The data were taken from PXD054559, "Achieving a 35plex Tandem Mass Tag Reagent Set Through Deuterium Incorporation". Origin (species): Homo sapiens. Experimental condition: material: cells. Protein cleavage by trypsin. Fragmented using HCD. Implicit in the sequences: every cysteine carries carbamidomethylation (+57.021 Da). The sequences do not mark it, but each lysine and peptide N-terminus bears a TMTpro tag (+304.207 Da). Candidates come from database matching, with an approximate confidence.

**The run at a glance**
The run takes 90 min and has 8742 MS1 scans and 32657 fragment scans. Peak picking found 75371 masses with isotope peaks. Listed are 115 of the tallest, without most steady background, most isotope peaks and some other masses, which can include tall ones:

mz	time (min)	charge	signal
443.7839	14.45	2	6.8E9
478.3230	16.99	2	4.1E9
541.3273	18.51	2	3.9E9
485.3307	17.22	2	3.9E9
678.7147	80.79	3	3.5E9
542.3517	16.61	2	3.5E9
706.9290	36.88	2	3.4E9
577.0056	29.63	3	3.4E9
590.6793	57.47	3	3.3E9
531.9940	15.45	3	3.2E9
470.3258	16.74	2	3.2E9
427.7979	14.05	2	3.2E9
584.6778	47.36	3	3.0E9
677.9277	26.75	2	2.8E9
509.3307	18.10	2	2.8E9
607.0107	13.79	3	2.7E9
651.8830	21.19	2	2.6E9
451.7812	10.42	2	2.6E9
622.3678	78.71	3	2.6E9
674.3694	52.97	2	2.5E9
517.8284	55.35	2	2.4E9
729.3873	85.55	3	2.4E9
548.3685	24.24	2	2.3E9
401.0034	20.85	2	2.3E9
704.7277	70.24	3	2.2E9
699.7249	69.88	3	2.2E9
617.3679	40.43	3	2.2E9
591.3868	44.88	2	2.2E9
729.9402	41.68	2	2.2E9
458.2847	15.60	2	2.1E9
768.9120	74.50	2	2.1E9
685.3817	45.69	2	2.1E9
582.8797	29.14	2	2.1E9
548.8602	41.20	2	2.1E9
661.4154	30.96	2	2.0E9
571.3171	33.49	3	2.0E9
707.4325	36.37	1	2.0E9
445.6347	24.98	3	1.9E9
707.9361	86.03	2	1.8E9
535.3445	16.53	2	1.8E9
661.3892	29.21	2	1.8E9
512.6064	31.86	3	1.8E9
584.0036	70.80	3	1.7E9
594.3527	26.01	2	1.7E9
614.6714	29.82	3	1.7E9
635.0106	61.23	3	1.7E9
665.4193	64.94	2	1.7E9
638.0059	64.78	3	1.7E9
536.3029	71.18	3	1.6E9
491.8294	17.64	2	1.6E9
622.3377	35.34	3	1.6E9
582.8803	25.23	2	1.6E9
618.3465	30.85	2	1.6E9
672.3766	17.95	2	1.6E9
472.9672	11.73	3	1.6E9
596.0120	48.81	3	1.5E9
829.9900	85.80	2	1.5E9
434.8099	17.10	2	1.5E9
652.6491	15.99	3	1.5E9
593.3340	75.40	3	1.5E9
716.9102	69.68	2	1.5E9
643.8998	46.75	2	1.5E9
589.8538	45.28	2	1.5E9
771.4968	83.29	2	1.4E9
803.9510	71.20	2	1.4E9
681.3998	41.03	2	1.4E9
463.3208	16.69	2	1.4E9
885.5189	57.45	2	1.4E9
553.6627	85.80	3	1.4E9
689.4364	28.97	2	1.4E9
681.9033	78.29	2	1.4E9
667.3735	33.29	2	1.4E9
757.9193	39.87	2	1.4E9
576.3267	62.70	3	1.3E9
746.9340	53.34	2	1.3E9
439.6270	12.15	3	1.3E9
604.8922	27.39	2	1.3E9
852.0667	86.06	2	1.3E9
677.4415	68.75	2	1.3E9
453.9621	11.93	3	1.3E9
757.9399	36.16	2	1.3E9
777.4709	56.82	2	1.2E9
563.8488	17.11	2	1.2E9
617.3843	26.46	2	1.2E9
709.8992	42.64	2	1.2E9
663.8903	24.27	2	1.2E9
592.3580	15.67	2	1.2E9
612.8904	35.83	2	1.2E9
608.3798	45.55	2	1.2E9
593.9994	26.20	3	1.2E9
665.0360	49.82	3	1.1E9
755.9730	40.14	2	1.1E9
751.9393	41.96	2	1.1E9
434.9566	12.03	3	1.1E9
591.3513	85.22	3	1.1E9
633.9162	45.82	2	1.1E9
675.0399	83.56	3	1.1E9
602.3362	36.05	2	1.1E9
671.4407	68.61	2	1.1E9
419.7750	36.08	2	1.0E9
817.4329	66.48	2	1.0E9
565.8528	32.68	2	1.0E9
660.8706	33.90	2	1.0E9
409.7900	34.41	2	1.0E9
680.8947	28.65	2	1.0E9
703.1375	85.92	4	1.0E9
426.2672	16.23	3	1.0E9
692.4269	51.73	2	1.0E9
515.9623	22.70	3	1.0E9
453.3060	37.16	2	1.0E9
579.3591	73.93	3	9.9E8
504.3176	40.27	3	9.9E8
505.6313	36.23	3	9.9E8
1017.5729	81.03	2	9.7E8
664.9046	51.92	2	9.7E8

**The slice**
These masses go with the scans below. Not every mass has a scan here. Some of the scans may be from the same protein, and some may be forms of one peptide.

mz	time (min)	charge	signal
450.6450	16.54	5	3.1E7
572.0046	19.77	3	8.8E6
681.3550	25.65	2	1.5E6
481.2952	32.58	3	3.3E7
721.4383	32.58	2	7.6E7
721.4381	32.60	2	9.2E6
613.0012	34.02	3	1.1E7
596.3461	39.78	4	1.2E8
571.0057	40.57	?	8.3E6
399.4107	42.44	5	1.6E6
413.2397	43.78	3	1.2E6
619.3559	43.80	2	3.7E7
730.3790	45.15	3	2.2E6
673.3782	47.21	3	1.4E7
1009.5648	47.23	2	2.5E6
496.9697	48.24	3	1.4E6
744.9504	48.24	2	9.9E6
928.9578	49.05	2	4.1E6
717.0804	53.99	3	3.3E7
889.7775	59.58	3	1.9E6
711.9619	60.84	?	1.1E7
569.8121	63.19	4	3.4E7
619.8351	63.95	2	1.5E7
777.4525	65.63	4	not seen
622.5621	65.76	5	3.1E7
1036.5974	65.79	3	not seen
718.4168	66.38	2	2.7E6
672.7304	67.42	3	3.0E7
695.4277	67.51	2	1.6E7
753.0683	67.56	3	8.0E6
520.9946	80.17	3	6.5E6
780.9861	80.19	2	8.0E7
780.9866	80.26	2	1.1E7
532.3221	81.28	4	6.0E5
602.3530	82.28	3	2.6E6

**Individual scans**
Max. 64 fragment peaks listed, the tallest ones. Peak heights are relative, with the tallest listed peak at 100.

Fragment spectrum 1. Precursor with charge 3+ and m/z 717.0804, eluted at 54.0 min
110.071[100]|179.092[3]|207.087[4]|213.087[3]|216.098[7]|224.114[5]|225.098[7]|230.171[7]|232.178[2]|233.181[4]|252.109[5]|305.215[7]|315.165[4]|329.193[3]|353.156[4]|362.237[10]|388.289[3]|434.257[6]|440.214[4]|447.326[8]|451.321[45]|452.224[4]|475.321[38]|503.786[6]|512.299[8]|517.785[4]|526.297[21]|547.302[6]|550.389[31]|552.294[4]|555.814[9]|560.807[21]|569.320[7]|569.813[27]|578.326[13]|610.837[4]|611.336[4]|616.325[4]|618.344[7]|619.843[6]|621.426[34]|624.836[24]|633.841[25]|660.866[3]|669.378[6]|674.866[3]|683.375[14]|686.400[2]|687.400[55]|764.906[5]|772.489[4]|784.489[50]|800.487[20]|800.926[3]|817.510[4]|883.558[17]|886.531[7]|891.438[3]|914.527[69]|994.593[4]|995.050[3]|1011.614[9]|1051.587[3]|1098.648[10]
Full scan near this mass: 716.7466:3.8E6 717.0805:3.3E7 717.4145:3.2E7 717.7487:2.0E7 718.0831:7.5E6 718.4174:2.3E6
Ranked matches:
  GLPDLNHSQVYAVK (99%)
Source protein: Regulator of nonsense transcripts 1 (UPF1, Q92900)
Peak identities:
m/z 110.07: imm. H
m/z 207.09: internal HS-H2O
m/z 213.09: internal PD
m/z 216.10: internal SQ
m/z 224.11: internal NH-CO
m/z 225.10: internal HS
m/z 252.11: internal NH
m/z 305.22: tag ion
m/z 315.17: internal SQV
m/z 353.16: internal HSQ
m/z 362.24: b1
m/z 440.21: internal PDLN
m/z 447.33: a2
m/z 451.32: y1
m/z 452.22: internal LNHS
m/z 475.32: b2
m/z 517.79: b7-NH3++
m/z 526.30: b7++
m/z 550.39: y2
m/z 560.81: b8-H2O++
m/z 569.81: b8++
m/z 621.43: y3
m/z 624.84: b9-H2O++
m/z 633.84: b9++
m/z 674.87: b10-NH3++
m/z 683.38: b10++
m/z 687.40: b4
m/z 764.91: b11++
m/z 772.49: a5
m/z 784.49: y4
m/z 800.49: b5
m/z 883.56: y5
m/z 886.53: a6
m/z 914.53: b6
m/z 994.59: y6-NH3
m/z 1011.61: y6
m/z 1051.59: b7
m/z 1098.65: y7

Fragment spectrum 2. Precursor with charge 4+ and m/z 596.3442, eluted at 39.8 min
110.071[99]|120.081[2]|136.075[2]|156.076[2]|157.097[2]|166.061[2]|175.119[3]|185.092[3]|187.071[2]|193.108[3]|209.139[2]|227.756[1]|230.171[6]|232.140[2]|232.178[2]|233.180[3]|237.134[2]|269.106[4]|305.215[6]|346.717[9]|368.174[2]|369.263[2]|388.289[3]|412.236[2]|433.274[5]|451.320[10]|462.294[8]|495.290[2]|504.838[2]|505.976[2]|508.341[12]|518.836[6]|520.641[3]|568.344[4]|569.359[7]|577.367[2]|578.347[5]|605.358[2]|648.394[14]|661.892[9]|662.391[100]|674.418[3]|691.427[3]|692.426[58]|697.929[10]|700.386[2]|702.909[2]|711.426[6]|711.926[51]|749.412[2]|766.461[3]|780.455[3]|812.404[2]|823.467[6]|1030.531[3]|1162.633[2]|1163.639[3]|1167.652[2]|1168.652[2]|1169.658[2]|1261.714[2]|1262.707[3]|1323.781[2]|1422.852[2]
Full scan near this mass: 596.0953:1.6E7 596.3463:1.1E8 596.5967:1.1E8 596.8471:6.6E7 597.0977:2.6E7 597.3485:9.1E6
Ranked matches:
  KGEITGEVHMPSGK (99%)
Source protein: Filamin-B (FLNB, O75369)
Peak identities:
m/z 110.07: imm. H
m/z 157.10: internal PS-CO
m/z 185.09: internal PS
m/z 187.07: internal GE
m/z 209.14: internal VH-CO
m/z 237.13: internal VH
m/z 269.11: internal HM
m/z 305.22: tag ion
m/z 346.72: y4++
m/z 368.17: internal VHM
m/z 369.26: b1++
m/z 412.24: y5++
m/z 451.32: y1
m/z 462.29: b3++
m/z 508.34: y2
m/z 518.84: b4++
m/z 520.64: b9+++
m/z 569.36: b5++
m/z 577.37: y3-H2O
m/z 578.35: y3-NH3
m/z 662.39: b7++
m/z 674.42: y4-H2O
m/z 692.43: y4
m/z 711.93: b8++
m/z 780.46: b9++
m/z 823.47: y5
m/z 1323.78: b7
m/z 1422.85: b8

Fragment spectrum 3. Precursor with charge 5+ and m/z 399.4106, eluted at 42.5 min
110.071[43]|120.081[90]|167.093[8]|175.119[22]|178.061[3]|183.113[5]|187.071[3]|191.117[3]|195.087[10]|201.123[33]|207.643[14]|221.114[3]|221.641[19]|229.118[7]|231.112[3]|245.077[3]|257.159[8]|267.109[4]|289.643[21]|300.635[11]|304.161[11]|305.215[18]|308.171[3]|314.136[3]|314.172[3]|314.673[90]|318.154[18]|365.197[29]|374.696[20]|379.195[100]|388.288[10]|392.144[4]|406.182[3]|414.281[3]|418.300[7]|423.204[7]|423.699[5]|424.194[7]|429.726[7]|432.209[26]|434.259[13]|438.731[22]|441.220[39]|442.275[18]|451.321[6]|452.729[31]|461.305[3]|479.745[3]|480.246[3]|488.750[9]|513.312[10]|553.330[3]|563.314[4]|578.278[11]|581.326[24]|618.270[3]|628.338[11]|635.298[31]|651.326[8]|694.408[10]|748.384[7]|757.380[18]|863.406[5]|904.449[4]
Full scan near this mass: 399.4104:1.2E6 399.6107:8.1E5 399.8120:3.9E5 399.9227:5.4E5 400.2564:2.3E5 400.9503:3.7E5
Ranked matches:
  HADEFLLDLGHHER (99%)
Source protein: Alpha-(1,6)-fucosyltransferase (FUT8, Q9BYC5)
Peak identities:
m/z 110.07: imm. H
m/z 120.08: imm. F
m/z 167.09: internal GH-CO
m/z 175.12: y1
m/z 187.07: internal AD
m/z 195.09: internal GH
m/z 201.12: internal LD-CO
m/z 221.11: y3++
m/z 221.64: b1++
m/z 229.12: internal LD
m/z 245.08: internal DE
m/z 257.16: b2++
m/z 267.11: internal HE
m/z 289.64: y4++
m/z 304.16: y2
m/z 305.22: tag ion
m/z 308.17: internal LGH
m/z 314.67: b3++
m/z 318.15: y5++
m/z 374.70: y6++
m/z 379.20: b4++
m/z 392.14: internal DEF
m/z 414.28: a1
m/z 423.70: y7-NH3++
m/z 424.19: y3-NH3
m/z 432.21: y7++
m/z 441.22: y3
m/z 442.28: b1
m/z 452.73: b5++
m/z 479.75: y8-H2O++
m/z 480.25: y8-H2O++ isotope
m/z 488.75: y8++
m/z 513.31: b2
m/z 578.28: y4
m/z 618.27: y5-NH3
m/z 628.34: b3
m/z 635.30: y5
m/z 748.38: y6
m/z 757.38: b4
m/z 863.41: y7
m/z 904.45: b5

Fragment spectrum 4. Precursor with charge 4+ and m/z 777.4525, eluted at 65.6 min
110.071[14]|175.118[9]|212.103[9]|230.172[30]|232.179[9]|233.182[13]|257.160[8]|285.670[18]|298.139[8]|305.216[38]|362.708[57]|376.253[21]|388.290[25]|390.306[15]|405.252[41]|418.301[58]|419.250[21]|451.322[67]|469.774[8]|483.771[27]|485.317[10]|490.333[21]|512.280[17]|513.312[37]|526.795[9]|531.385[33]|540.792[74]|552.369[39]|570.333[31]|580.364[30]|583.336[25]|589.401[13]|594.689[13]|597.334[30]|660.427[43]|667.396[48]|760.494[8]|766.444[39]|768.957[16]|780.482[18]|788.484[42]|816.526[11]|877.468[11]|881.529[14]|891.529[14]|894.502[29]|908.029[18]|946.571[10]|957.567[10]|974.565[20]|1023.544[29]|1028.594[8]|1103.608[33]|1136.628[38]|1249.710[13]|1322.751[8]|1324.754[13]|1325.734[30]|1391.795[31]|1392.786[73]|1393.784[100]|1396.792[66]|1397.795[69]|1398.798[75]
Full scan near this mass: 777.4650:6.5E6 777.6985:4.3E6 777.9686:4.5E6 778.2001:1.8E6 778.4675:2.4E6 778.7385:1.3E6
Ranked matches:
  AHGPGLEGGLVGKPAEFTIDTK (99%)
Source protein: Filamin-B (FLNB, O75369)
Peak identities:
m/z 110.07: imm. H
m/z 212.10: internal GPG
m/z 257.16: b2++
m/z 285.67: b3++
m/z 298.14: internal PAE
m/z 305.22: tag ion
m/z 362.71: b5++
m/z 376.25: b1
m/z 419.25: b6++
m/z 451.32: y1
m/z 483.77: b7++
m/z 485.32: a2
m/z 512.28: b8++
m/z 513.31: b2
m/z 540.79: b9++
m/z 552.37: y2
m/z 570.33: b3
m/z 589.40: internal VGK
m/z 594.69: b13+++
m/z 597.33: b10++
m/z 780.48: y4
m/z 881.53: y5
m/z 891.53: b13++
m/z 908.03: y11++
m/z 957.57: y12++
m/z 1028.59: y6
m/z 1325.73: y9

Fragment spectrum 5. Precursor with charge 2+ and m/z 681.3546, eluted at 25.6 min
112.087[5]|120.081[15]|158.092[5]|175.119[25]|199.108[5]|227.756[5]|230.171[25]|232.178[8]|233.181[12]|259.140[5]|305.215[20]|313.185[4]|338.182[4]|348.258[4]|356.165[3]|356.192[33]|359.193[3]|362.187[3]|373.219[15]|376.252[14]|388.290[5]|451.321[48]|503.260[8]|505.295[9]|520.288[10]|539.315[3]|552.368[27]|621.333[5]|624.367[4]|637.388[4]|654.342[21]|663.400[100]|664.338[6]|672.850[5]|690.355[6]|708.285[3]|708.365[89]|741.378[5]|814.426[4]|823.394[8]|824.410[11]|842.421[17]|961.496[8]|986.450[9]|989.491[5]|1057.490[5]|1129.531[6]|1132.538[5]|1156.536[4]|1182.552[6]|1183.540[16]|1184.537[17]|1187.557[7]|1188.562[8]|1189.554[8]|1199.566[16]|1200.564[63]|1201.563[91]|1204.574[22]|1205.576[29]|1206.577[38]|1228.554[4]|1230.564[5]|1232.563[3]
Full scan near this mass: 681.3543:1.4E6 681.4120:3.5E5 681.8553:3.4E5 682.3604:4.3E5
Ranked matches:
  AYDSTFPTR (99%)
Source protein: Cytosolic purine 5'-nucleotidase (NT5C2, P49902)
Peak identities:
m/z 112.09: imm. R-NH3
m/z 120.08: imm. F
m/z 158.09: y1-NH3
m/z 175.12: y1
m/z 259.14: y2-NH3
m/z 305.22: tag ion
m/z 348.26: a1
m/z 356.19: y3-NH3
m/z 373.22: y3
m/z 376.25: b1
m/z 503.26: y4-NH3
m/z 520.29: y4
m/z 539.32: b2
m/z 621.33: y5
m/z 654.34: b3
m/z 690.36: y6-H2O
m/z 708.37: y6
m/z 741.38: b4
m/z 814.43: a5
m/z 823.39: y7
m/z 824.41: b5-H2O
m/z 842.42: b5
m/z 961.50: a6
m/z 986.45: y8
m/z 989.49: b6

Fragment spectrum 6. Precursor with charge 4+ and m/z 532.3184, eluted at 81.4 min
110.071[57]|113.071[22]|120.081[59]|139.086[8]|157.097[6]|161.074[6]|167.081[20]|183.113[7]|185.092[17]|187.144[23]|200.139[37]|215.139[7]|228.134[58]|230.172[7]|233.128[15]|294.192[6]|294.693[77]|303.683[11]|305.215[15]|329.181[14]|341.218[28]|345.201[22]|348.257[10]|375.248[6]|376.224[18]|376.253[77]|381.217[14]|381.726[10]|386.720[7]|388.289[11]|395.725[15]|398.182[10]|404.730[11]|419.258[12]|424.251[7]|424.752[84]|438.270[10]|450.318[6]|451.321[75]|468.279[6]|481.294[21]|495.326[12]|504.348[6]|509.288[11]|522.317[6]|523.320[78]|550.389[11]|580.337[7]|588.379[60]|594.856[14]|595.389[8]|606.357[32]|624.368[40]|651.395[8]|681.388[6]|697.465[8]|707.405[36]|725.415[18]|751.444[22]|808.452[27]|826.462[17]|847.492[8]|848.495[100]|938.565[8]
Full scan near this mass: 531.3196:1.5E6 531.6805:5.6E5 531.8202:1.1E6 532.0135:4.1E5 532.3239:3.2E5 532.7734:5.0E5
Ranked matches: unidentified
Part of the spectrum fits: AFTTTLNLLPYHK, charge 4, m/z 532.57; its peaks: y1 451.32, b2 523.32, y2 588.38, b3 624.37, b4 725.42, y3 751.44, b5 826.46, y4 848.50

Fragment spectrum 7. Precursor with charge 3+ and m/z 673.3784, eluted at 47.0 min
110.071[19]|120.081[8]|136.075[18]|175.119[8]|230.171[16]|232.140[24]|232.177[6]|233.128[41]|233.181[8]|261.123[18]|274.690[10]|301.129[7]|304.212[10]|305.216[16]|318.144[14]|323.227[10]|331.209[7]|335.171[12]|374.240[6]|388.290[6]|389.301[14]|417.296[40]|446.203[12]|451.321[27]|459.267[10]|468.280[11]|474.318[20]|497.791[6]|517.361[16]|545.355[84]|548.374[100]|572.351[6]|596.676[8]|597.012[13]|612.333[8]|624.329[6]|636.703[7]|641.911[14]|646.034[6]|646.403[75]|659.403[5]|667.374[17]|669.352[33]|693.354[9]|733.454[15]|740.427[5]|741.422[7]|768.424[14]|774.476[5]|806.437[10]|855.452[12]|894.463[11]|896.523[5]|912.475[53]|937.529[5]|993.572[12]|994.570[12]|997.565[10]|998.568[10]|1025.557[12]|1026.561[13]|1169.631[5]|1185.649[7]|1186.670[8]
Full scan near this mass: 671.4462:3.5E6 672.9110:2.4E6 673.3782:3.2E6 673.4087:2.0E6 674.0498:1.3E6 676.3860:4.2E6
Ranked matches:
  YGSGVSGIPYGQPK (99%)
Source protein: Sialidase-1 (NEU1, Q99519)
Peak identities:
m/z 136.08: imm. Y
m/z 274.69: y2++
m/z 305.22: tag ion
m/z 318.14: internal PYG
m/z 446.20: internal PYGQ
m/z 451.32: y1
m/z 468.28: b1
m/z 548.37: y2
m/z 612.33: b3
m/z 659.40: y3-NH3
m/z 667.37: parent-H2O+++
m/z 669.35: b4
m/z 733.45: y4
m/z 740.43: a5
m/z 768.42: b5
m/z 855.45: b6
m/z 894.46: b7-H2O
m/z 896.52: y5
m/z 912.48: b7
m/z 993.57: y6
m/z 994.57: y6 isotope
m/z 997.57: a8
m/z 998.57: a8 isotope
m/z 1025.56: b8
m/z 1026.56: b8 isotope

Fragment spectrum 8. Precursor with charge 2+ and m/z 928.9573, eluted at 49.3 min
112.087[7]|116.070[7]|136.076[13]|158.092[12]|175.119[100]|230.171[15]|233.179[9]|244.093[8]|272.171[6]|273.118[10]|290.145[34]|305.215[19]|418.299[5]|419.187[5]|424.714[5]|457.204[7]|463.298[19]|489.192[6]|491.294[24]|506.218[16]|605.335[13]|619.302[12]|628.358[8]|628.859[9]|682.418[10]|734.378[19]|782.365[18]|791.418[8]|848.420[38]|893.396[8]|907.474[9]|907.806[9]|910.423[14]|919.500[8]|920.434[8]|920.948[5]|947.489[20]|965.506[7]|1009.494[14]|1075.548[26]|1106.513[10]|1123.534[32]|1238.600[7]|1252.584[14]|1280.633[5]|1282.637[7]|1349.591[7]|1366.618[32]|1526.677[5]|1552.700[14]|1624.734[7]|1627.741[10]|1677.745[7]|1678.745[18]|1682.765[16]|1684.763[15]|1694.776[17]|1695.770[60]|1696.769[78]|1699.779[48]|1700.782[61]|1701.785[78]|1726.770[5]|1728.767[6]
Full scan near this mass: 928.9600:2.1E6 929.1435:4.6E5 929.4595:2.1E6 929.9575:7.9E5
Ranked matches:
  WNENVQYLSEDR (99%)
Source protein: Origin recognition complex subunit 4 (ORC4, O43929)
Peak identities:
m/z 112.09: imm. R-NH3
m/z 136.08: imm. Y
m/z 158.09: y1-NH3
m/z 175.12: y1
m/z 244.09: internal NE
m/z 273.12: y2-NH3
m/z 290.15: y2
m/z 305.22: tag ion
m/z 419.19: y3
m/z 457.20: internal NENV
m/z 463.30: a1
m/z 489.19: y4-NH3
m/z 491.29: b1
m/z 506.22: y4
m/z 605.34: b2
m/z 619.30: y5
m/z 734.38: b3
m/z 782.37: y6
m/z 848.42: b4
m/z 893.40: y7-NH3
m/z 910.42: y7
m/z 920.43: parent-NH3++
m/z 947.49: b5
m/z 1009.49: y8
m/z 1075.55: b6
m/z 1106.51: y9-NH3
m/z 1123.53: y9
m/z 1238.60: b7
m/z 1252.58: y10
m/z 1349.59: y11-NH3
m/z 1366.62: y11

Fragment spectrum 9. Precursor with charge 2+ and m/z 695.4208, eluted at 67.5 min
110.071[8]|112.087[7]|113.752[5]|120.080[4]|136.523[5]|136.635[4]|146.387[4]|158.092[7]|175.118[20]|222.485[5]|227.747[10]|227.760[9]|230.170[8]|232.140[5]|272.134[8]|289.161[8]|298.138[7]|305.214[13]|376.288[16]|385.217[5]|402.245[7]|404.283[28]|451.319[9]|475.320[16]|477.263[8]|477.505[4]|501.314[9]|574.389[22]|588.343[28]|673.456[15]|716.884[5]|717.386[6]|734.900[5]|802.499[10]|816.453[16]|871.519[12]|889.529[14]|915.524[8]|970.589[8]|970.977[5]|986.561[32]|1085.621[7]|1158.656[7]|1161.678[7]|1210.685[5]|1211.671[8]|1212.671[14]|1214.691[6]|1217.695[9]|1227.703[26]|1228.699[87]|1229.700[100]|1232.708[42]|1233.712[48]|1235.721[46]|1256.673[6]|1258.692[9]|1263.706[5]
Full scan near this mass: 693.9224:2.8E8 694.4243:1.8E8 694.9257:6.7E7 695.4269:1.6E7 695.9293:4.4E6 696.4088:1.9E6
Ranked matches:
  VAVVESVIGGR (99%)
Source protein: MBT domain-containing protein 1 (MBTD1, Q05BQ5)
Peak identities:
m/z 112.09: imm. R-NH3
m/z 158.09: y1-NH3
m/z 175.12: y1
m/z 232.14: y2
m/z 272.13: y3-NH3
m/z 289.16: y3
m/z 305.21: tag ion
m/z 376.29: a1
m/z 385.22: y4-NH3
m/z 402.25: y4
m/z 404.28: b1
m/z 475.32: b2
m/z 501.31: y5
m/z 574.39: b3
m/z 588.34: y6
m/z 673.46: b4
m/z 717.39: y7
m/z 802.50: b5
m/z 816.45: y8
m/z 871.52: b6-H2O
m/z 889.53: b6
m/z 915.52: y9
m/z 970.59: b7-H2O
m/z 986.56: y10

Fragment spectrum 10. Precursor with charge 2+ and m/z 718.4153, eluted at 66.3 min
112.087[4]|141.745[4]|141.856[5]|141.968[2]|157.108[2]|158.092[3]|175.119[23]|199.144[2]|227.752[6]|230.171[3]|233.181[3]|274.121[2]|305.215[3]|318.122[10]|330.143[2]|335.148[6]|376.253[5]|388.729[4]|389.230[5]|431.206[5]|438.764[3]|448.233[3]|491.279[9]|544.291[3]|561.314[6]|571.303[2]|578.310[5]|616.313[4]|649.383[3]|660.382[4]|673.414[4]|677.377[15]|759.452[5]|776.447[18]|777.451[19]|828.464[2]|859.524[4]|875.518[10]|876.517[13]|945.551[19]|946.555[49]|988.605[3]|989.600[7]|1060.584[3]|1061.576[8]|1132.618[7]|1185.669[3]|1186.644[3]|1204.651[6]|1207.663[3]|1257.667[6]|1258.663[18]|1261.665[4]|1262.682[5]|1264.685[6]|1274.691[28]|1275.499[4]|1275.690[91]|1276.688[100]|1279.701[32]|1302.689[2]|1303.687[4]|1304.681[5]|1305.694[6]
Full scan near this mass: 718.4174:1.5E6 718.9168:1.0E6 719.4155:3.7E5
Ranked matches:
  ADSVVVLLCR (99%)
Source protein: Regulator of nonsense transcripts 1 (UPF1, Q92900)
Peak identities:
m/z 112.09: imm. R-NH3
m/z 157.11: y1-H2O
m/z 158.09: y1-NH3
m/z 175.12: y1
m/z 305.22: tag ion
m/z 318.12: y2-NH3
m/z 335.15: y2
m/z 376.25: b1
m/z 431.21: y3-NH3
m/z 448.23: y3
m/z 491.28: b2
m/z 544.29: y4-NH3
m/z 561.31: y4
m/z 578.31: b3
m/z 649.38: a4
m/z 660.38: y5
m/z 677.38: b4
m/z 759.45: y6
m/z 776.45: b5
m/z 777.45: b5 isotope
m/z 875.52: b6
m/z 945.55: y8
m/z 988.61: b7
m/z 1060.58: y9

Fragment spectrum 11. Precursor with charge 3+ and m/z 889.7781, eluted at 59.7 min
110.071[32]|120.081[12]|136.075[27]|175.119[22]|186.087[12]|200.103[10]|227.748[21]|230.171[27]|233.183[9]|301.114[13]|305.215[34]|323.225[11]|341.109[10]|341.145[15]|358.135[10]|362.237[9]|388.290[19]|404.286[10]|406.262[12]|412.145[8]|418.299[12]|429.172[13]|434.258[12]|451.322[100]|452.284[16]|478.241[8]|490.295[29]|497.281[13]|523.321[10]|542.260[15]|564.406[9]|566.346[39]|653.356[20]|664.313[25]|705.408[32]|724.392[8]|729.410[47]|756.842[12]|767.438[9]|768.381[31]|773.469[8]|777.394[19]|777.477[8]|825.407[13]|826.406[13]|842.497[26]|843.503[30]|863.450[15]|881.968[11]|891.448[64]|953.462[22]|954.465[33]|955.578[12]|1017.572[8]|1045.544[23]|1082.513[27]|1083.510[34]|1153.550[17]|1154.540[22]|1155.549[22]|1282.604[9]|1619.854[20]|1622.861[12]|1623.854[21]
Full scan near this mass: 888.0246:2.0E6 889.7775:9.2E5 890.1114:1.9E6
Ranked matches:
  GQYDGQEAQNDAMILYDK (99%)
Source protein: A-kinase anchor protein 10, mitochondrial (AKAP10, O43572)
Peak identities:
m/z 136.08: imm. Y
m/z 301.11: internal DGQ
m/z 305.22: tag ion
m/z 358.14: internal QND
m/z 362.24: b1
m/z 429.17: internal AQND
m/z 451.32: y1
m/z 490.30: b2
m/z 566.35: y2
m/z 653.36: b3
m/z 729.41: y3
m/z 768.38: b4
m/z 825.41: b5
m/z 826.41: b5 isotope
m/z 842.50: y4
m/z 953.46: b6
m/z 955.58: y5
m/z 1082.51: b7
m/z 1083.51: b7 isotope
m/z 1153.55: b8

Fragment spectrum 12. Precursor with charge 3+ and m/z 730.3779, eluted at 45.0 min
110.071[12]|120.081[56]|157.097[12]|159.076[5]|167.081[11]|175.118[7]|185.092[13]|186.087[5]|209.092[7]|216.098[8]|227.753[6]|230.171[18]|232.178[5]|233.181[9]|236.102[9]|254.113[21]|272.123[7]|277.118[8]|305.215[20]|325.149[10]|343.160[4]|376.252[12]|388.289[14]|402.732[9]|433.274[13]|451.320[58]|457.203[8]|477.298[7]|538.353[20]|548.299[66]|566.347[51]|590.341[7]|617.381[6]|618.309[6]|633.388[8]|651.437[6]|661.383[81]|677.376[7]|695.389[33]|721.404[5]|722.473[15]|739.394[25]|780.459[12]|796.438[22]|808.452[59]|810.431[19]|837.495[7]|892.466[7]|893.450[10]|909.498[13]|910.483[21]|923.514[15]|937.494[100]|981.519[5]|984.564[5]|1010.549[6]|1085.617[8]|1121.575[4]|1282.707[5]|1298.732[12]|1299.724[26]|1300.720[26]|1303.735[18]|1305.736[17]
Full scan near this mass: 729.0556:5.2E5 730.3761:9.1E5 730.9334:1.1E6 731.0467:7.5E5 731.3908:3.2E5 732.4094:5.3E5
Ranked matches:
  QDLFEPSSANTEDK (99%)
Source protein: Serine/threonine-protein phosphatase 6 regulatory subunit 3 (PPP6R3, Q5H9R7)
Peak identities:
m/z 120.08: imm. F
m/z 157.10: internal PS-CO
m/z 159.08: internal SA
m/z 167.08: internal PS-H2O
m/z 185.09: internal PS
m/z 186.09: internal AN
m/z 216.10: internal NT
m/z 254.11: internal PSS-H2O
m/z 272.12: internal PSS
m/z 277.12: internal FE
m/z 305.22: tag ion
m/z 343.16: internal PSSA
m/z 433.27: b1
m/z 451.32: y1
m/z 457.20: internal PSSAN
m/z 548.30: b2
m/z 566.35: y2
m/z 618.31: y9-NH3++
m/z 633.39: a3
m/z 661.38: b3
m/z 677.38: y3-H2O
m/z 695.39: y3
m/z 780.46: a4
m/z 796.44: y4
m/z 808.45: b4
m/z 892.47: y5-H2O
m/z 893.45: y5-NH3
m/z 909.50: a5
m/z 910.48: y5
m/z 937.49: b5
m/z 981.52: y6
m/z 1121.58: b7

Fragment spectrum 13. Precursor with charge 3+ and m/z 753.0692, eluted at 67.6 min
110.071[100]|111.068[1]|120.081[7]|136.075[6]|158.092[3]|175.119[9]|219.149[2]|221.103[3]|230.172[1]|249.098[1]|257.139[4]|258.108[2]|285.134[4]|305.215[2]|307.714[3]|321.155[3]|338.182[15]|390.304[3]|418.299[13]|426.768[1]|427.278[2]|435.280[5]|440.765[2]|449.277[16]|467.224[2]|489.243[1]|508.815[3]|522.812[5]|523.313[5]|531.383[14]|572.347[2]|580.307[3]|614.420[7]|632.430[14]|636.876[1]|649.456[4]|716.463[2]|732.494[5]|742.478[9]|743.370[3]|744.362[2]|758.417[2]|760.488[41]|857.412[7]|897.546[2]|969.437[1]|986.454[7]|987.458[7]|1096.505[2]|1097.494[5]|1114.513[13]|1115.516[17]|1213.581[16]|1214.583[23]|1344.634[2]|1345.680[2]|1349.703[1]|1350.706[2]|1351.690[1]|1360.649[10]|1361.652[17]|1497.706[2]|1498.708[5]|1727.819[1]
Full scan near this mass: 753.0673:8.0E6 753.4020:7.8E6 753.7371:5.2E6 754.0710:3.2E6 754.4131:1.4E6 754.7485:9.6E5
Ranked matches:
  LLTQHFVQENYLEYR (99%)
Source protein: Melanoma-associated antigen 3 (MAGEA3, P43357)
Peak identities:
m/z 110.07: imm. H
m/z 120.08: imm. F
m/z 136.08: imm. Y
m/z 158.09: y1-NH3
m/z 175.12: y1
m/z 257.14: internal HF-CO
m/z 258.11: internal QE
m/z 285.13: internal HF
m/z 305.22: tag ion
m/z 321.16: y2-NH3
m/z 338.18: y2
m/z 390.30: a1
m/z 418.30: b1
m/z 440.77: b5-NH3++
m/z 449.28: b5++
m/z 467.22: y3
m/z 522.81: b6++
m/z 523.31: b6++ isotope
m/z 531.38: b2
m/z 572.35: b7++
m/z 580.31: y4
m/z 614.42: b3-H2O
m/z 632.43: b3
m/z 732.49: a4
m/z 742.48: b4-H2O
m/z 743.37: y5
m/z 760.49: b4
m/z 857.41: y6
m/z 897.55: b5
m/z 969.44: y7-NH3
m/z 986.45: y7
m/z 987.46: y7 isotope
m/z 1096.51: y8-H2O
m/z 1097.49: y8-NH3
m/z 1114.51: y8
m/z 1115.52: y8 isotope
m/z 1213.58: y9
m/z 1214.58: y9 isotope
m/z 1360.65: y10
m/z 1497.71: y11

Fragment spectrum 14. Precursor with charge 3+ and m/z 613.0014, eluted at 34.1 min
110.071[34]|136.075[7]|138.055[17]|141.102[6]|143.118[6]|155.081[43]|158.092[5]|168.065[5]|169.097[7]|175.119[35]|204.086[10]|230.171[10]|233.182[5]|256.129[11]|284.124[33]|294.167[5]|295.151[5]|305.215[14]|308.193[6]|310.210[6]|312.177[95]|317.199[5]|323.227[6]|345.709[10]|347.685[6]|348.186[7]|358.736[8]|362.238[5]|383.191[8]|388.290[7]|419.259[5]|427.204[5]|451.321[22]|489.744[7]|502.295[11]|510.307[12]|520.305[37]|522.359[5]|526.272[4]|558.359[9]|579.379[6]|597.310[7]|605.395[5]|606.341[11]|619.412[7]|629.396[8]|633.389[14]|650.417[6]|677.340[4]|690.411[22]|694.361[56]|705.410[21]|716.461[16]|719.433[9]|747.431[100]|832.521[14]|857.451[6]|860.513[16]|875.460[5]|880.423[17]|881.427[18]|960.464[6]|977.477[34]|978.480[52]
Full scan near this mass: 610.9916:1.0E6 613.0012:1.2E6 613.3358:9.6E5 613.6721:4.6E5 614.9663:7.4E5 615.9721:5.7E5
Ranked matches:
  GGTLGGIPGEPAVDHR (99%)
Source protein: Protein FAM193B (FAM193B, Q96PV7)
Peak identities:
m/z 110.07: imm. H
m/z 141.10: internal PA-CO
m/z 155.08: internal PG
m/z 158.09: y1-NH3
m/z 169.10: internal PA
m/z 175.12: y1
m/z 284.12: internal PGE
m/z 294.17: y2-H2O
m/z 295.15: y2-NH3
m/z 305.22: tag ion
m/z 312.18: y2
m/z 347.69: y6++
m/z 362.24: b1
m/z 383.19: internal PAVD
m/z 419.26: b2
m/z 427.20: y3
m/z 502.30: b3-H2O
m/z 520.31: b3
m/z 526.27: y4
m/z 597.31: y5
m/z 605.40: a4
m/z 633.39: b4
m/z 677.34: y6-NH3
m/z 690.41: b5
m/z 694.36: y6
m/z 719.43: a6
m/z 747.43: b6
m/z 832.52: a7
m/z 860.51: b7
m/z 880.42: y8
m/z 881.43: y8 isotope
m/z 977.48: y9

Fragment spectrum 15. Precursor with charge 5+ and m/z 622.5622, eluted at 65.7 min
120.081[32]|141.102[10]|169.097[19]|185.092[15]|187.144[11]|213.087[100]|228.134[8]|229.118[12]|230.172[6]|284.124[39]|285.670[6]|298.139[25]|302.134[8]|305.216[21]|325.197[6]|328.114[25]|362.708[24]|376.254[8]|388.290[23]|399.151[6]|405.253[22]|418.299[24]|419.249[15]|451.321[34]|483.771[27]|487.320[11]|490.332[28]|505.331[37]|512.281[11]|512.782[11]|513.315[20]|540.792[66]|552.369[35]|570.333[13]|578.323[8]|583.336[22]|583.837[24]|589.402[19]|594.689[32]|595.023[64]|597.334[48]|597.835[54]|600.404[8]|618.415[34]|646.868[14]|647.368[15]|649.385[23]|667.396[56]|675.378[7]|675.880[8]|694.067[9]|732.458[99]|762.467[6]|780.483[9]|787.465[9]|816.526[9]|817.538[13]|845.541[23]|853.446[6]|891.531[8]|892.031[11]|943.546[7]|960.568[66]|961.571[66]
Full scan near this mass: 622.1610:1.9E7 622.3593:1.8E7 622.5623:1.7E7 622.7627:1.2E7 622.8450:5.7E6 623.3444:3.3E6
Ranked matches:
  AHGPGLEGGLVGKPAEFTIDTK via the M+2 peak (99%)
Source protein: Filamin-B (FLNB, O75369)
Peak identities:
m/z 120.08: imm. F
m/z 228.13: internal GGL
m/z 285.67: b3++
m/z 298.14: internal PAE
m/z 305.22: tag ion
m/z 362.71: b5++
m/z 376.25: b1
m/z 419.25: b6++
m/z 451.32: y1
m/z 483.77: b7++
m/z 512.28: b8++
m/z 512.78: b8++ isotope
m/z 513.32: b2
m/z 540.79: b9++
m/z 552.37: y2
m/z 570.33: b3
m/z 589.40: internal VGK
m/z 594.69: b13+++
m/z 595.02: b13+++ isotope
m/z 597.33: b10++
m/z 597.84: b10++ isotope
m/z 646.87: b11++
m/z 647.37: b11++ isotope
m/z 649.39: y3-H2O
m/z 675.38: b12++
m/z 675.88: b12++ isotope
m/z 762.47: y4-H2O
m/z 780.48: y4
m/z 891.53: b13++
m/z 892.03: b13++ isotope

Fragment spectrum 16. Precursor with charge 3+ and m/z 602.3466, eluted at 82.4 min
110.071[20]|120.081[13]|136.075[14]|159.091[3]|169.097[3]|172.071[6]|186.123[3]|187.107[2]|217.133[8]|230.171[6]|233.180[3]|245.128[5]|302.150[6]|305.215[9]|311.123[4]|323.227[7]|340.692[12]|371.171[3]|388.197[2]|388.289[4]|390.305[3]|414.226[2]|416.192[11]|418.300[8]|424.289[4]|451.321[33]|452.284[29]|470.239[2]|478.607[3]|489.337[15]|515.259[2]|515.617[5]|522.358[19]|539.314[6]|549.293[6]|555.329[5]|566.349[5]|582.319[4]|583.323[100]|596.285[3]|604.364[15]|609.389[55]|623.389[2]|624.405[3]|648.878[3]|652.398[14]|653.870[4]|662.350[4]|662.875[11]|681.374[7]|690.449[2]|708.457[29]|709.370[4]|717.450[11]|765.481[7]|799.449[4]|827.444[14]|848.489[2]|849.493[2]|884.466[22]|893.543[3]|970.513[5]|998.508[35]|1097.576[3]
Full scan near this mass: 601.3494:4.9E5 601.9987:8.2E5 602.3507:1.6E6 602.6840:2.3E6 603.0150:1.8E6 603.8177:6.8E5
Ranked matches:
  FMPFGNVVSAK (99%)
Source protein: CUGBP Elav-like family member 1 (CELF1, Q92879)
Peak identities:
m/z 120.08: imm. F
m/z 169.10: internal VS-H2O
m/z 172.07: internal GN
m/z 187.11: internal VS
m/z 217.13: internal PF-CO
m/z 245.13: internal PF
m/z 302.15: internal PFG
m/z 305.22: tag ion
m/z 416.19: internal PFGN
m/z 424.29: a1
m/z 451.32: y1
m/z 452.28: b1
m/z 515.26: internal PFGNV
m/z 522.36: y2
m/z 555.33: a2
m/z 583.32: b2
m/z 609.39: y3
m/z 690.45: y4-H2O
m/z 708.46: y4
m/z 799.45: a4
m/z 827.44: b4
m/z 884.47: b5
m/z 970.51: a6
m/z 998.51: b6
m/z 1097.58: b7

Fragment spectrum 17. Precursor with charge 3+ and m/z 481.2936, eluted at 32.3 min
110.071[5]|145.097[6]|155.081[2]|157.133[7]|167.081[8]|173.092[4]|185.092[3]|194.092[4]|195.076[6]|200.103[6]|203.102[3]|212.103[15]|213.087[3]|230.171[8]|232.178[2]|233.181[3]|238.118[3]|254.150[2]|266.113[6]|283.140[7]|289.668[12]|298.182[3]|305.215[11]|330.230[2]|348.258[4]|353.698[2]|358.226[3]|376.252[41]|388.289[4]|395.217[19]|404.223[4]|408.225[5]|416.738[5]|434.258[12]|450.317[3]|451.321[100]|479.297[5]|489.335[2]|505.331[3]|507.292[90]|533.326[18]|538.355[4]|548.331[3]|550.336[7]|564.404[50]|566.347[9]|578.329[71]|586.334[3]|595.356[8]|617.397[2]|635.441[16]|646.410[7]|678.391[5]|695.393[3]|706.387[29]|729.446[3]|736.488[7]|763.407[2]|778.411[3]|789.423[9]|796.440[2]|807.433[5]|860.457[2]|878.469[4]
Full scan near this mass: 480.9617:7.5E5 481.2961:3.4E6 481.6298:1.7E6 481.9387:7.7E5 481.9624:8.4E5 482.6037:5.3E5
Ranked matches:
  AMAQTAIK (99%)
Source protein: CUGBP Elav-like family member 1 (CELF1, Q92879)
Peak identities:
m/z 145.10: internal TA-CO
m/z 155.08: internal TA-H2O
m/z 173.09: internal TA
m/z 200.10: internal AQ
m/z 305.22: tag ion
m/z 348.26: a1
m/z 376.25: b1
m/z 451.32: y1
m/z 479.30: a2
m/z 507.29: b2
m/z 550.34: a3
m/z 564.40: y2
m/z 578.33: b3
m/z 635.44: y3
m/z 678.39: a4
m/z 706.39: b4
m/z 736.49: y4
m/z 789.42: b5-H2O
m/z 807.43: b5
m/z 860.46: b6-H2O
m/z 878.47: b6

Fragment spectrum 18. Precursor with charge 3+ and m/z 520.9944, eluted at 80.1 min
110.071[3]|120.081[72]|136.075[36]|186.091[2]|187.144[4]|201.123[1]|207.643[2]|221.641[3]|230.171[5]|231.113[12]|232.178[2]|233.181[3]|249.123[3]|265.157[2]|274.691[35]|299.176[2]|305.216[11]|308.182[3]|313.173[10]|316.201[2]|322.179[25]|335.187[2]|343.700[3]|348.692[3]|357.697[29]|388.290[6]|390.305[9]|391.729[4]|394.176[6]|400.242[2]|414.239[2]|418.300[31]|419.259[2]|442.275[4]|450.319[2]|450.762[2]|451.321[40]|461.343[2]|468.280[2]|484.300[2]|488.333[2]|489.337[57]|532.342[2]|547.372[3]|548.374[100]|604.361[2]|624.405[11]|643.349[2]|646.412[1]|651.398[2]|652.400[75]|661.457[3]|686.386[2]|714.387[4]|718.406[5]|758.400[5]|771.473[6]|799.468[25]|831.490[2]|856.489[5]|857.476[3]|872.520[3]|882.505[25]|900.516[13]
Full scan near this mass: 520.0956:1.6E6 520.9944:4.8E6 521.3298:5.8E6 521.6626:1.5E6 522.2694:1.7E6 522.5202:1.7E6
Ranked matches:
  IAYFTLPK (99%)
Source protein: Regulator of nonsense transcripts 1 (UPF1, Q92900)
Peak identities:
m/z 120.08: imm. F
m/z 136.08: imm. Y
m/z 231.11: internal FT-H2O
m/z 249.12: internal FT
m/z 274.69: y2++
m/z 305.22: tag ion
m/z 390.31: a1
m/z 418.30: b1
m/z 451.32: y1
m/z 461.34: a2
m/z 489.34: b2
m/z 548.37: y2
m/z 624.41: a3
m/z 652.40: b3
m/z 661.46: y3
m/z 771.47: a4
m/z 799.47: b4
m/z 872.52: a5
m/z 882.51: b5-H2O
m/z 900.52: b5

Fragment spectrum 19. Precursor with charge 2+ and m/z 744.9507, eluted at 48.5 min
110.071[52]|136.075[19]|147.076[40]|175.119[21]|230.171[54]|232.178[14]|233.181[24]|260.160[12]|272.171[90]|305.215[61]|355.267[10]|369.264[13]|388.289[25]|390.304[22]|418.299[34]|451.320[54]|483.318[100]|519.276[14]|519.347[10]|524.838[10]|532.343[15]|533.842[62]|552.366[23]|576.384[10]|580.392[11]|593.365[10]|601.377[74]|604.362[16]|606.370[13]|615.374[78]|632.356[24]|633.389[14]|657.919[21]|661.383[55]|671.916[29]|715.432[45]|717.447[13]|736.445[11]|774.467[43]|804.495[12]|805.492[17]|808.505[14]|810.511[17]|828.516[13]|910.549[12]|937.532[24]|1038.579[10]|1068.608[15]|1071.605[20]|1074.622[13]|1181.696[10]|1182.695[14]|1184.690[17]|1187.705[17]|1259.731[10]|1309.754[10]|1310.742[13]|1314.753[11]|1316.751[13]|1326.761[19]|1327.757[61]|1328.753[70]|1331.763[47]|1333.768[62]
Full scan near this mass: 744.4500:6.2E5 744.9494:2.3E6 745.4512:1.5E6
Ranked matches:
  LNEIYTK (99%)
Source protein: A-kinase anchor protein 13 (AKAP13, Q12802)
Peak identities:
m/z 136.08: imm. Y
m/z 305.22: tag ion
m/z 390.30: a1
m/z 418.30: b1
m/z 451.32: y1
m/z 532.34: b2
m/z 552.37: y2
m/z 633.39: a3
m/z 661.38: b3
m/z 715.43: y3
m/z 774.47: b4
m/z 810.51: y4-H2O
m/z 828.52: y4
m/z 937.53: b5
m/z 1038.58: b6
m/z 1071.61: y6

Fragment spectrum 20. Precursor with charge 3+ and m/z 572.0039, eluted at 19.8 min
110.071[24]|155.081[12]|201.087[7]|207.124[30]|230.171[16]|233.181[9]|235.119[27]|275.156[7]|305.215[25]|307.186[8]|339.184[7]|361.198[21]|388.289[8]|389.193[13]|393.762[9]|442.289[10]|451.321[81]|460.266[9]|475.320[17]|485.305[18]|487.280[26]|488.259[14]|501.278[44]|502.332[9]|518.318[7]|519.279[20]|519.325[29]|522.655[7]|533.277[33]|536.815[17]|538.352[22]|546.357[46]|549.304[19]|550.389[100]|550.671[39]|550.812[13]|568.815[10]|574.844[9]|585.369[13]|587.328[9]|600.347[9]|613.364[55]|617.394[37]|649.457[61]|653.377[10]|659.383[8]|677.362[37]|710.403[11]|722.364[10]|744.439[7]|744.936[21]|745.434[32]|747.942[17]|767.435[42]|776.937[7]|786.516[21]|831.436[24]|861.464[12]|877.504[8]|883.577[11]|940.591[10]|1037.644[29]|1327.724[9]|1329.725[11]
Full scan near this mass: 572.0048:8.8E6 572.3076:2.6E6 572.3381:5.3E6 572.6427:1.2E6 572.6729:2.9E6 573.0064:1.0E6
Ranked matches:
  PM(+15.99)QPGPHVVK (95%)
Source protein: Filamin-B (FLNB, O75369)
Peak identities:
m/z 110.07: imm. H
m/z 305.22: tag ion
m/z 389.19: internal PGPH
m/z 393.76: y4++
m/z 442.29: y5++
m/z 451.32: y1
m/z 485.31: b2-CH4SO
m/z 488.26: internal PGPHV
m/z 519.33: y7++
m/z 533.28: b7++
m/z 549.30: b2
m/z 550.39: y2
m/z 550.67: parent-CH4SO+++
m/z 574.84: y8-NH3++
m/z 587.33: internal PGPHVV
m/z 613.36: b3-CH4SO
m/z 649.46: y3
m/z 677.36: b3
m/z 767.44: b5-CH4SO
m/z 786.52: y4
m/z 831.44: b5
m/z 883.58: y5
m/z 940.59: y6
m/z 1037.64: y7

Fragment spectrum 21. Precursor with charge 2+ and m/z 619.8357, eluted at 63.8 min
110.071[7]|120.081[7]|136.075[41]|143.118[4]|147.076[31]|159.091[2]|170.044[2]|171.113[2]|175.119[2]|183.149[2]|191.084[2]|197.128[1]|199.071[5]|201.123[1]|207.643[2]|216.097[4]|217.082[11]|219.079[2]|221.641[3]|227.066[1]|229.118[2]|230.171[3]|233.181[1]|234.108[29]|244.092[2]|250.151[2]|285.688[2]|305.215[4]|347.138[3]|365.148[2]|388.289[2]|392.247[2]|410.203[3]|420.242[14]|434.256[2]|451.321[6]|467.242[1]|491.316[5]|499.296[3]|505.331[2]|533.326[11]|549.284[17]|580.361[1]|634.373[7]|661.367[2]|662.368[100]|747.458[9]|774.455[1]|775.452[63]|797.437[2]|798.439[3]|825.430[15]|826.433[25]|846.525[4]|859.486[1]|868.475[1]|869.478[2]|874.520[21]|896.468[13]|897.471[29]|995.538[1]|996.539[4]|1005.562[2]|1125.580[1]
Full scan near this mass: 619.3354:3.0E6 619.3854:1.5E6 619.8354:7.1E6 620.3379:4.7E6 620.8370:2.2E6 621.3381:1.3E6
Ranked matches:
  DIELVMSQ (99%)
Source protein: Nascent polypeptide-associated complex subunit alpha (NACA, Q13765)
Peak identities:
m/z 147.08: y1
m/z 191.08: internal MS-CO
m/z 216.10: y2-H2O
m/z 217.08: y2-NH3
m/z 219.08: internal MS
m/z 234.11: y2
m/z 305.22: tag ion
m/z 347.14: y3-H2O
m/z 365.15: y3
m/z 392.25: a1
m/z 420.24: b1
m/z 505.33: a2
m/z 533.33: b2
m/z 634.37: a3
m/z 662.37: b3
m/z 747.46: a4
m/z 775.45: b4
m/z 846.53: a5
m/z 874.52: b5
m/z 1005.56: b6

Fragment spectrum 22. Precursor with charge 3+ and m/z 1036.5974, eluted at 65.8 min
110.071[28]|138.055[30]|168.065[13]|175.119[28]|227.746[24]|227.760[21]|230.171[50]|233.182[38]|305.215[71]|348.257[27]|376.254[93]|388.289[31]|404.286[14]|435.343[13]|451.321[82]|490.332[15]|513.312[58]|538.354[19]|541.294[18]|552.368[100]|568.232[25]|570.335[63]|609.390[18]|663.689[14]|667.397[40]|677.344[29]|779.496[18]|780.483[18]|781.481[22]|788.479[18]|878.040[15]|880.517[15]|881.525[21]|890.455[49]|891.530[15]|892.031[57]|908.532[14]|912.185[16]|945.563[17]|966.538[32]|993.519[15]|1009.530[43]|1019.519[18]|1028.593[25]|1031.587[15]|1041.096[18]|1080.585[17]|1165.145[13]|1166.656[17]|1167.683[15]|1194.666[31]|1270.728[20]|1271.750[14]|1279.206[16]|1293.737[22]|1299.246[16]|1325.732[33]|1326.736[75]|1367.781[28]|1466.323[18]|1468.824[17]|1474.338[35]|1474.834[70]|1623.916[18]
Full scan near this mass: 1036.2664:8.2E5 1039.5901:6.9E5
Ranked matches:
  AHGPGLEGGLVGKPAEFTIDTK via the M+1 peak (99%)
Source protein: Filamin-B (FLNB, O75369)
Peak identities:
m/z 110.07: imm. H
m/z 305.22: tag ion
m/z 348.26: a1
m/z 376.25: b1
m/z 451.32: y1
m/z 513.31: b2
m/z 552.37: y2
m/z 570.34: b3
m/z 667.40: b4
m/z 780.48: y4
m/z 781.48: y4 isotope
m/z 881.53: y5
m/z 891.53: b13++
m/z 892.03: b13++ isotope
m/z 966.54: b7
m/z 1028.59: y6
m/z 1031.59: b16-NH3++
m/z 1080.59: b9
m/z 1325.73: y9
m/z 1326.74: y9 isotope

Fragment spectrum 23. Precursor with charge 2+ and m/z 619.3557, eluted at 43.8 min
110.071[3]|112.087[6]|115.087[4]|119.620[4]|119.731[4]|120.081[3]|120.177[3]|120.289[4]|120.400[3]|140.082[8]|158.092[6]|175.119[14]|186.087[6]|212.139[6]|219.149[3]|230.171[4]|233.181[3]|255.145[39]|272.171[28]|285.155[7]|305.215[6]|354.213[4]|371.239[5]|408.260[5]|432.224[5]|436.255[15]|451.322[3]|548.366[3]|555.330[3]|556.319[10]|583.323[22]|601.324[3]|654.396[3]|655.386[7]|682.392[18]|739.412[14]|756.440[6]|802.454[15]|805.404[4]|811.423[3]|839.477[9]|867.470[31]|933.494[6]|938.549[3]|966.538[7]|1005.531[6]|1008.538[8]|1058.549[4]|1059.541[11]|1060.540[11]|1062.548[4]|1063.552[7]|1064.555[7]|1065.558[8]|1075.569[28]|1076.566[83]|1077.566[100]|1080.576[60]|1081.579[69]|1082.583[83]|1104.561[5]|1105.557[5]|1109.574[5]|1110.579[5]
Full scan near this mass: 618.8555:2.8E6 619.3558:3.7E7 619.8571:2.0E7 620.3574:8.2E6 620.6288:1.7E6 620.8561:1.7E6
Ranked matches:
  MFVGQVPR (99%)
Source protein: CUGBP Elav-like family member 1 (CELF1, Q92879)
Peak identities:
m/z 112.09: imm. R-NH3
m/z 120.08: imm. F
m/z 158.09: y1-NH3
m/z 175.12: y1
m/z 255.15: y2-NH3
m/z 272.17: y2
m/z 285.16: internal VGQ
m/z 305.22: tag ion
m/z 354.21: y3-NH3
m/z 371.24: y3
m/z 408.26: a1
m/z 432.22: internal FVGQ
m/z 436.26: b1
m/z 555.33: a2
m/z 556.32: y5
m/z 583.32: b2
m/z 654.40: a3
m/z 655.39: y6
m/z 682.39: b3
m/z 739.41: b4
m/z 802.45: y7
m/z 839.48: a5
m/z 867.47: b5
m/z 938.55: a6
m/z 966.54: b6

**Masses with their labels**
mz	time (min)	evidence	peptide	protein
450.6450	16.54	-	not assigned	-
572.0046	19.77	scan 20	PM(+15.99)QPGPHVVK	FLNB
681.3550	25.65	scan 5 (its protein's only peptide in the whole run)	AYDSTFPTR	NT5C2 (rests on one peptide)
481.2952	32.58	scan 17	AMAQTAIK	CELF1
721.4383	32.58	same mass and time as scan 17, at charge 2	AMAQTAIK	CELF1
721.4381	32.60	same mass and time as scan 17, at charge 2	AMAQTAIK	CELF1
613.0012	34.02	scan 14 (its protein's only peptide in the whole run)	GGTLGGIPGEPAVDHR	FAM193B (rests on one peptide)
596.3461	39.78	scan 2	KGEITGEVHMPSGK	FLNB
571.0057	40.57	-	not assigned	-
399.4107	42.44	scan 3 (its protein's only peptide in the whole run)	HADEFLLDLGHHER	FUT8 (rests on one peptide)
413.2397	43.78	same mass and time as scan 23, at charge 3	MFVGQVPR	CELF1
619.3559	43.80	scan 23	MFVGQVPR	CELF1
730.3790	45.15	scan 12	QDLFEPSSANTEDK	PPP6R3
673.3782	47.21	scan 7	YGSGVSGIPYGQPK	NEU1
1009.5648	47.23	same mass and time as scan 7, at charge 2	YGSGVSGIPYGQPK	NEU1
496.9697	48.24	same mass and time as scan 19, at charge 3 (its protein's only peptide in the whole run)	LNEIYTK	AKAP13 (rests on one peptide)
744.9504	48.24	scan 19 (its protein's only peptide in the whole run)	LNEIYTK	AKAP13 (rests on one peptide)
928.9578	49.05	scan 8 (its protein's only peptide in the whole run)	WNENVQYLSEDR	ORC4 (rests on one peptide)
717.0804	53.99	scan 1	GLPDLNHSQVYAVK	UPF1
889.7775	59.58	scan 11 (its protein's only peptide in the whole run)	GQYDGQEAQNDAMILYDK	AKAP10 (rests on one peptide)
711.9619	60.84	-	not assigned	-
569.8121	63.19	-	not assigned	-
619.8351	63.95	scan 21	DIELVMSQ	NACA
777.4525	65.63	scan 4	AHGPGLEGGLVGKPAEFTIDTK	FLNB
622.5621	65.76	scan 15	AHGPGLEGGLVGKPAEFTIDTK via the M+2 peak	FLNB
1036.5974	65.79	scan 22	AHGPGLEGGLVGKPAEFTIDTK via the M+1 peak	FLNB
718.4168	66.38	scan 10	ADSVVVLLCR	UPF1
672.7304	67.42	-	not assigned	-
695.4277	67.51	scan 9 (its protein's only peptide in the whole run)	VAVVESVIGGR	MBTD1 (rests on one peptide)
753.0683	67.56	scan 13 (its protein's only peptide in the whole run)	LLTQHFVQENYLEYR	MAGEA3 (rests on one peptide)
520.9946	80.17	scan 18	IAYFTLPK	UPF1
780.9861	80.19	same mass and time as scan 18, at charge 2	IAYFTLPK	UPF1
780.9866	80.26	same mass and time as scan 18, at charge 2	IAYFTLPK	UPF1
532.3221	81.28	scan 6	not assigned	-
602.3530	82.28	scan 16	FMPFGNVVSAK	CELF1

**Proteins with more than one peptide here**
- Scans 1, 10 and 18: 3 peptides of Regulator of nonsense transcripts 1 (UPF1, Q92900). These scans cover residues 201-210, 342-349 and 478-491 of its 1129 residues.
- Scans 2, 4, 15, 20 and 22: 3 peptides of Filamin-B (FLNB, O75369). These scans cover residues 420-429, 1045-1066 and 1757-1770 of its 2602 residues.
- Scans 16, 17 and 23: 3 peptides of CUGBP Elav-like family member 1 (CELF1, Q92879). These scans cover residues 18-25, 159-166 and 421-431 of its 486 residues.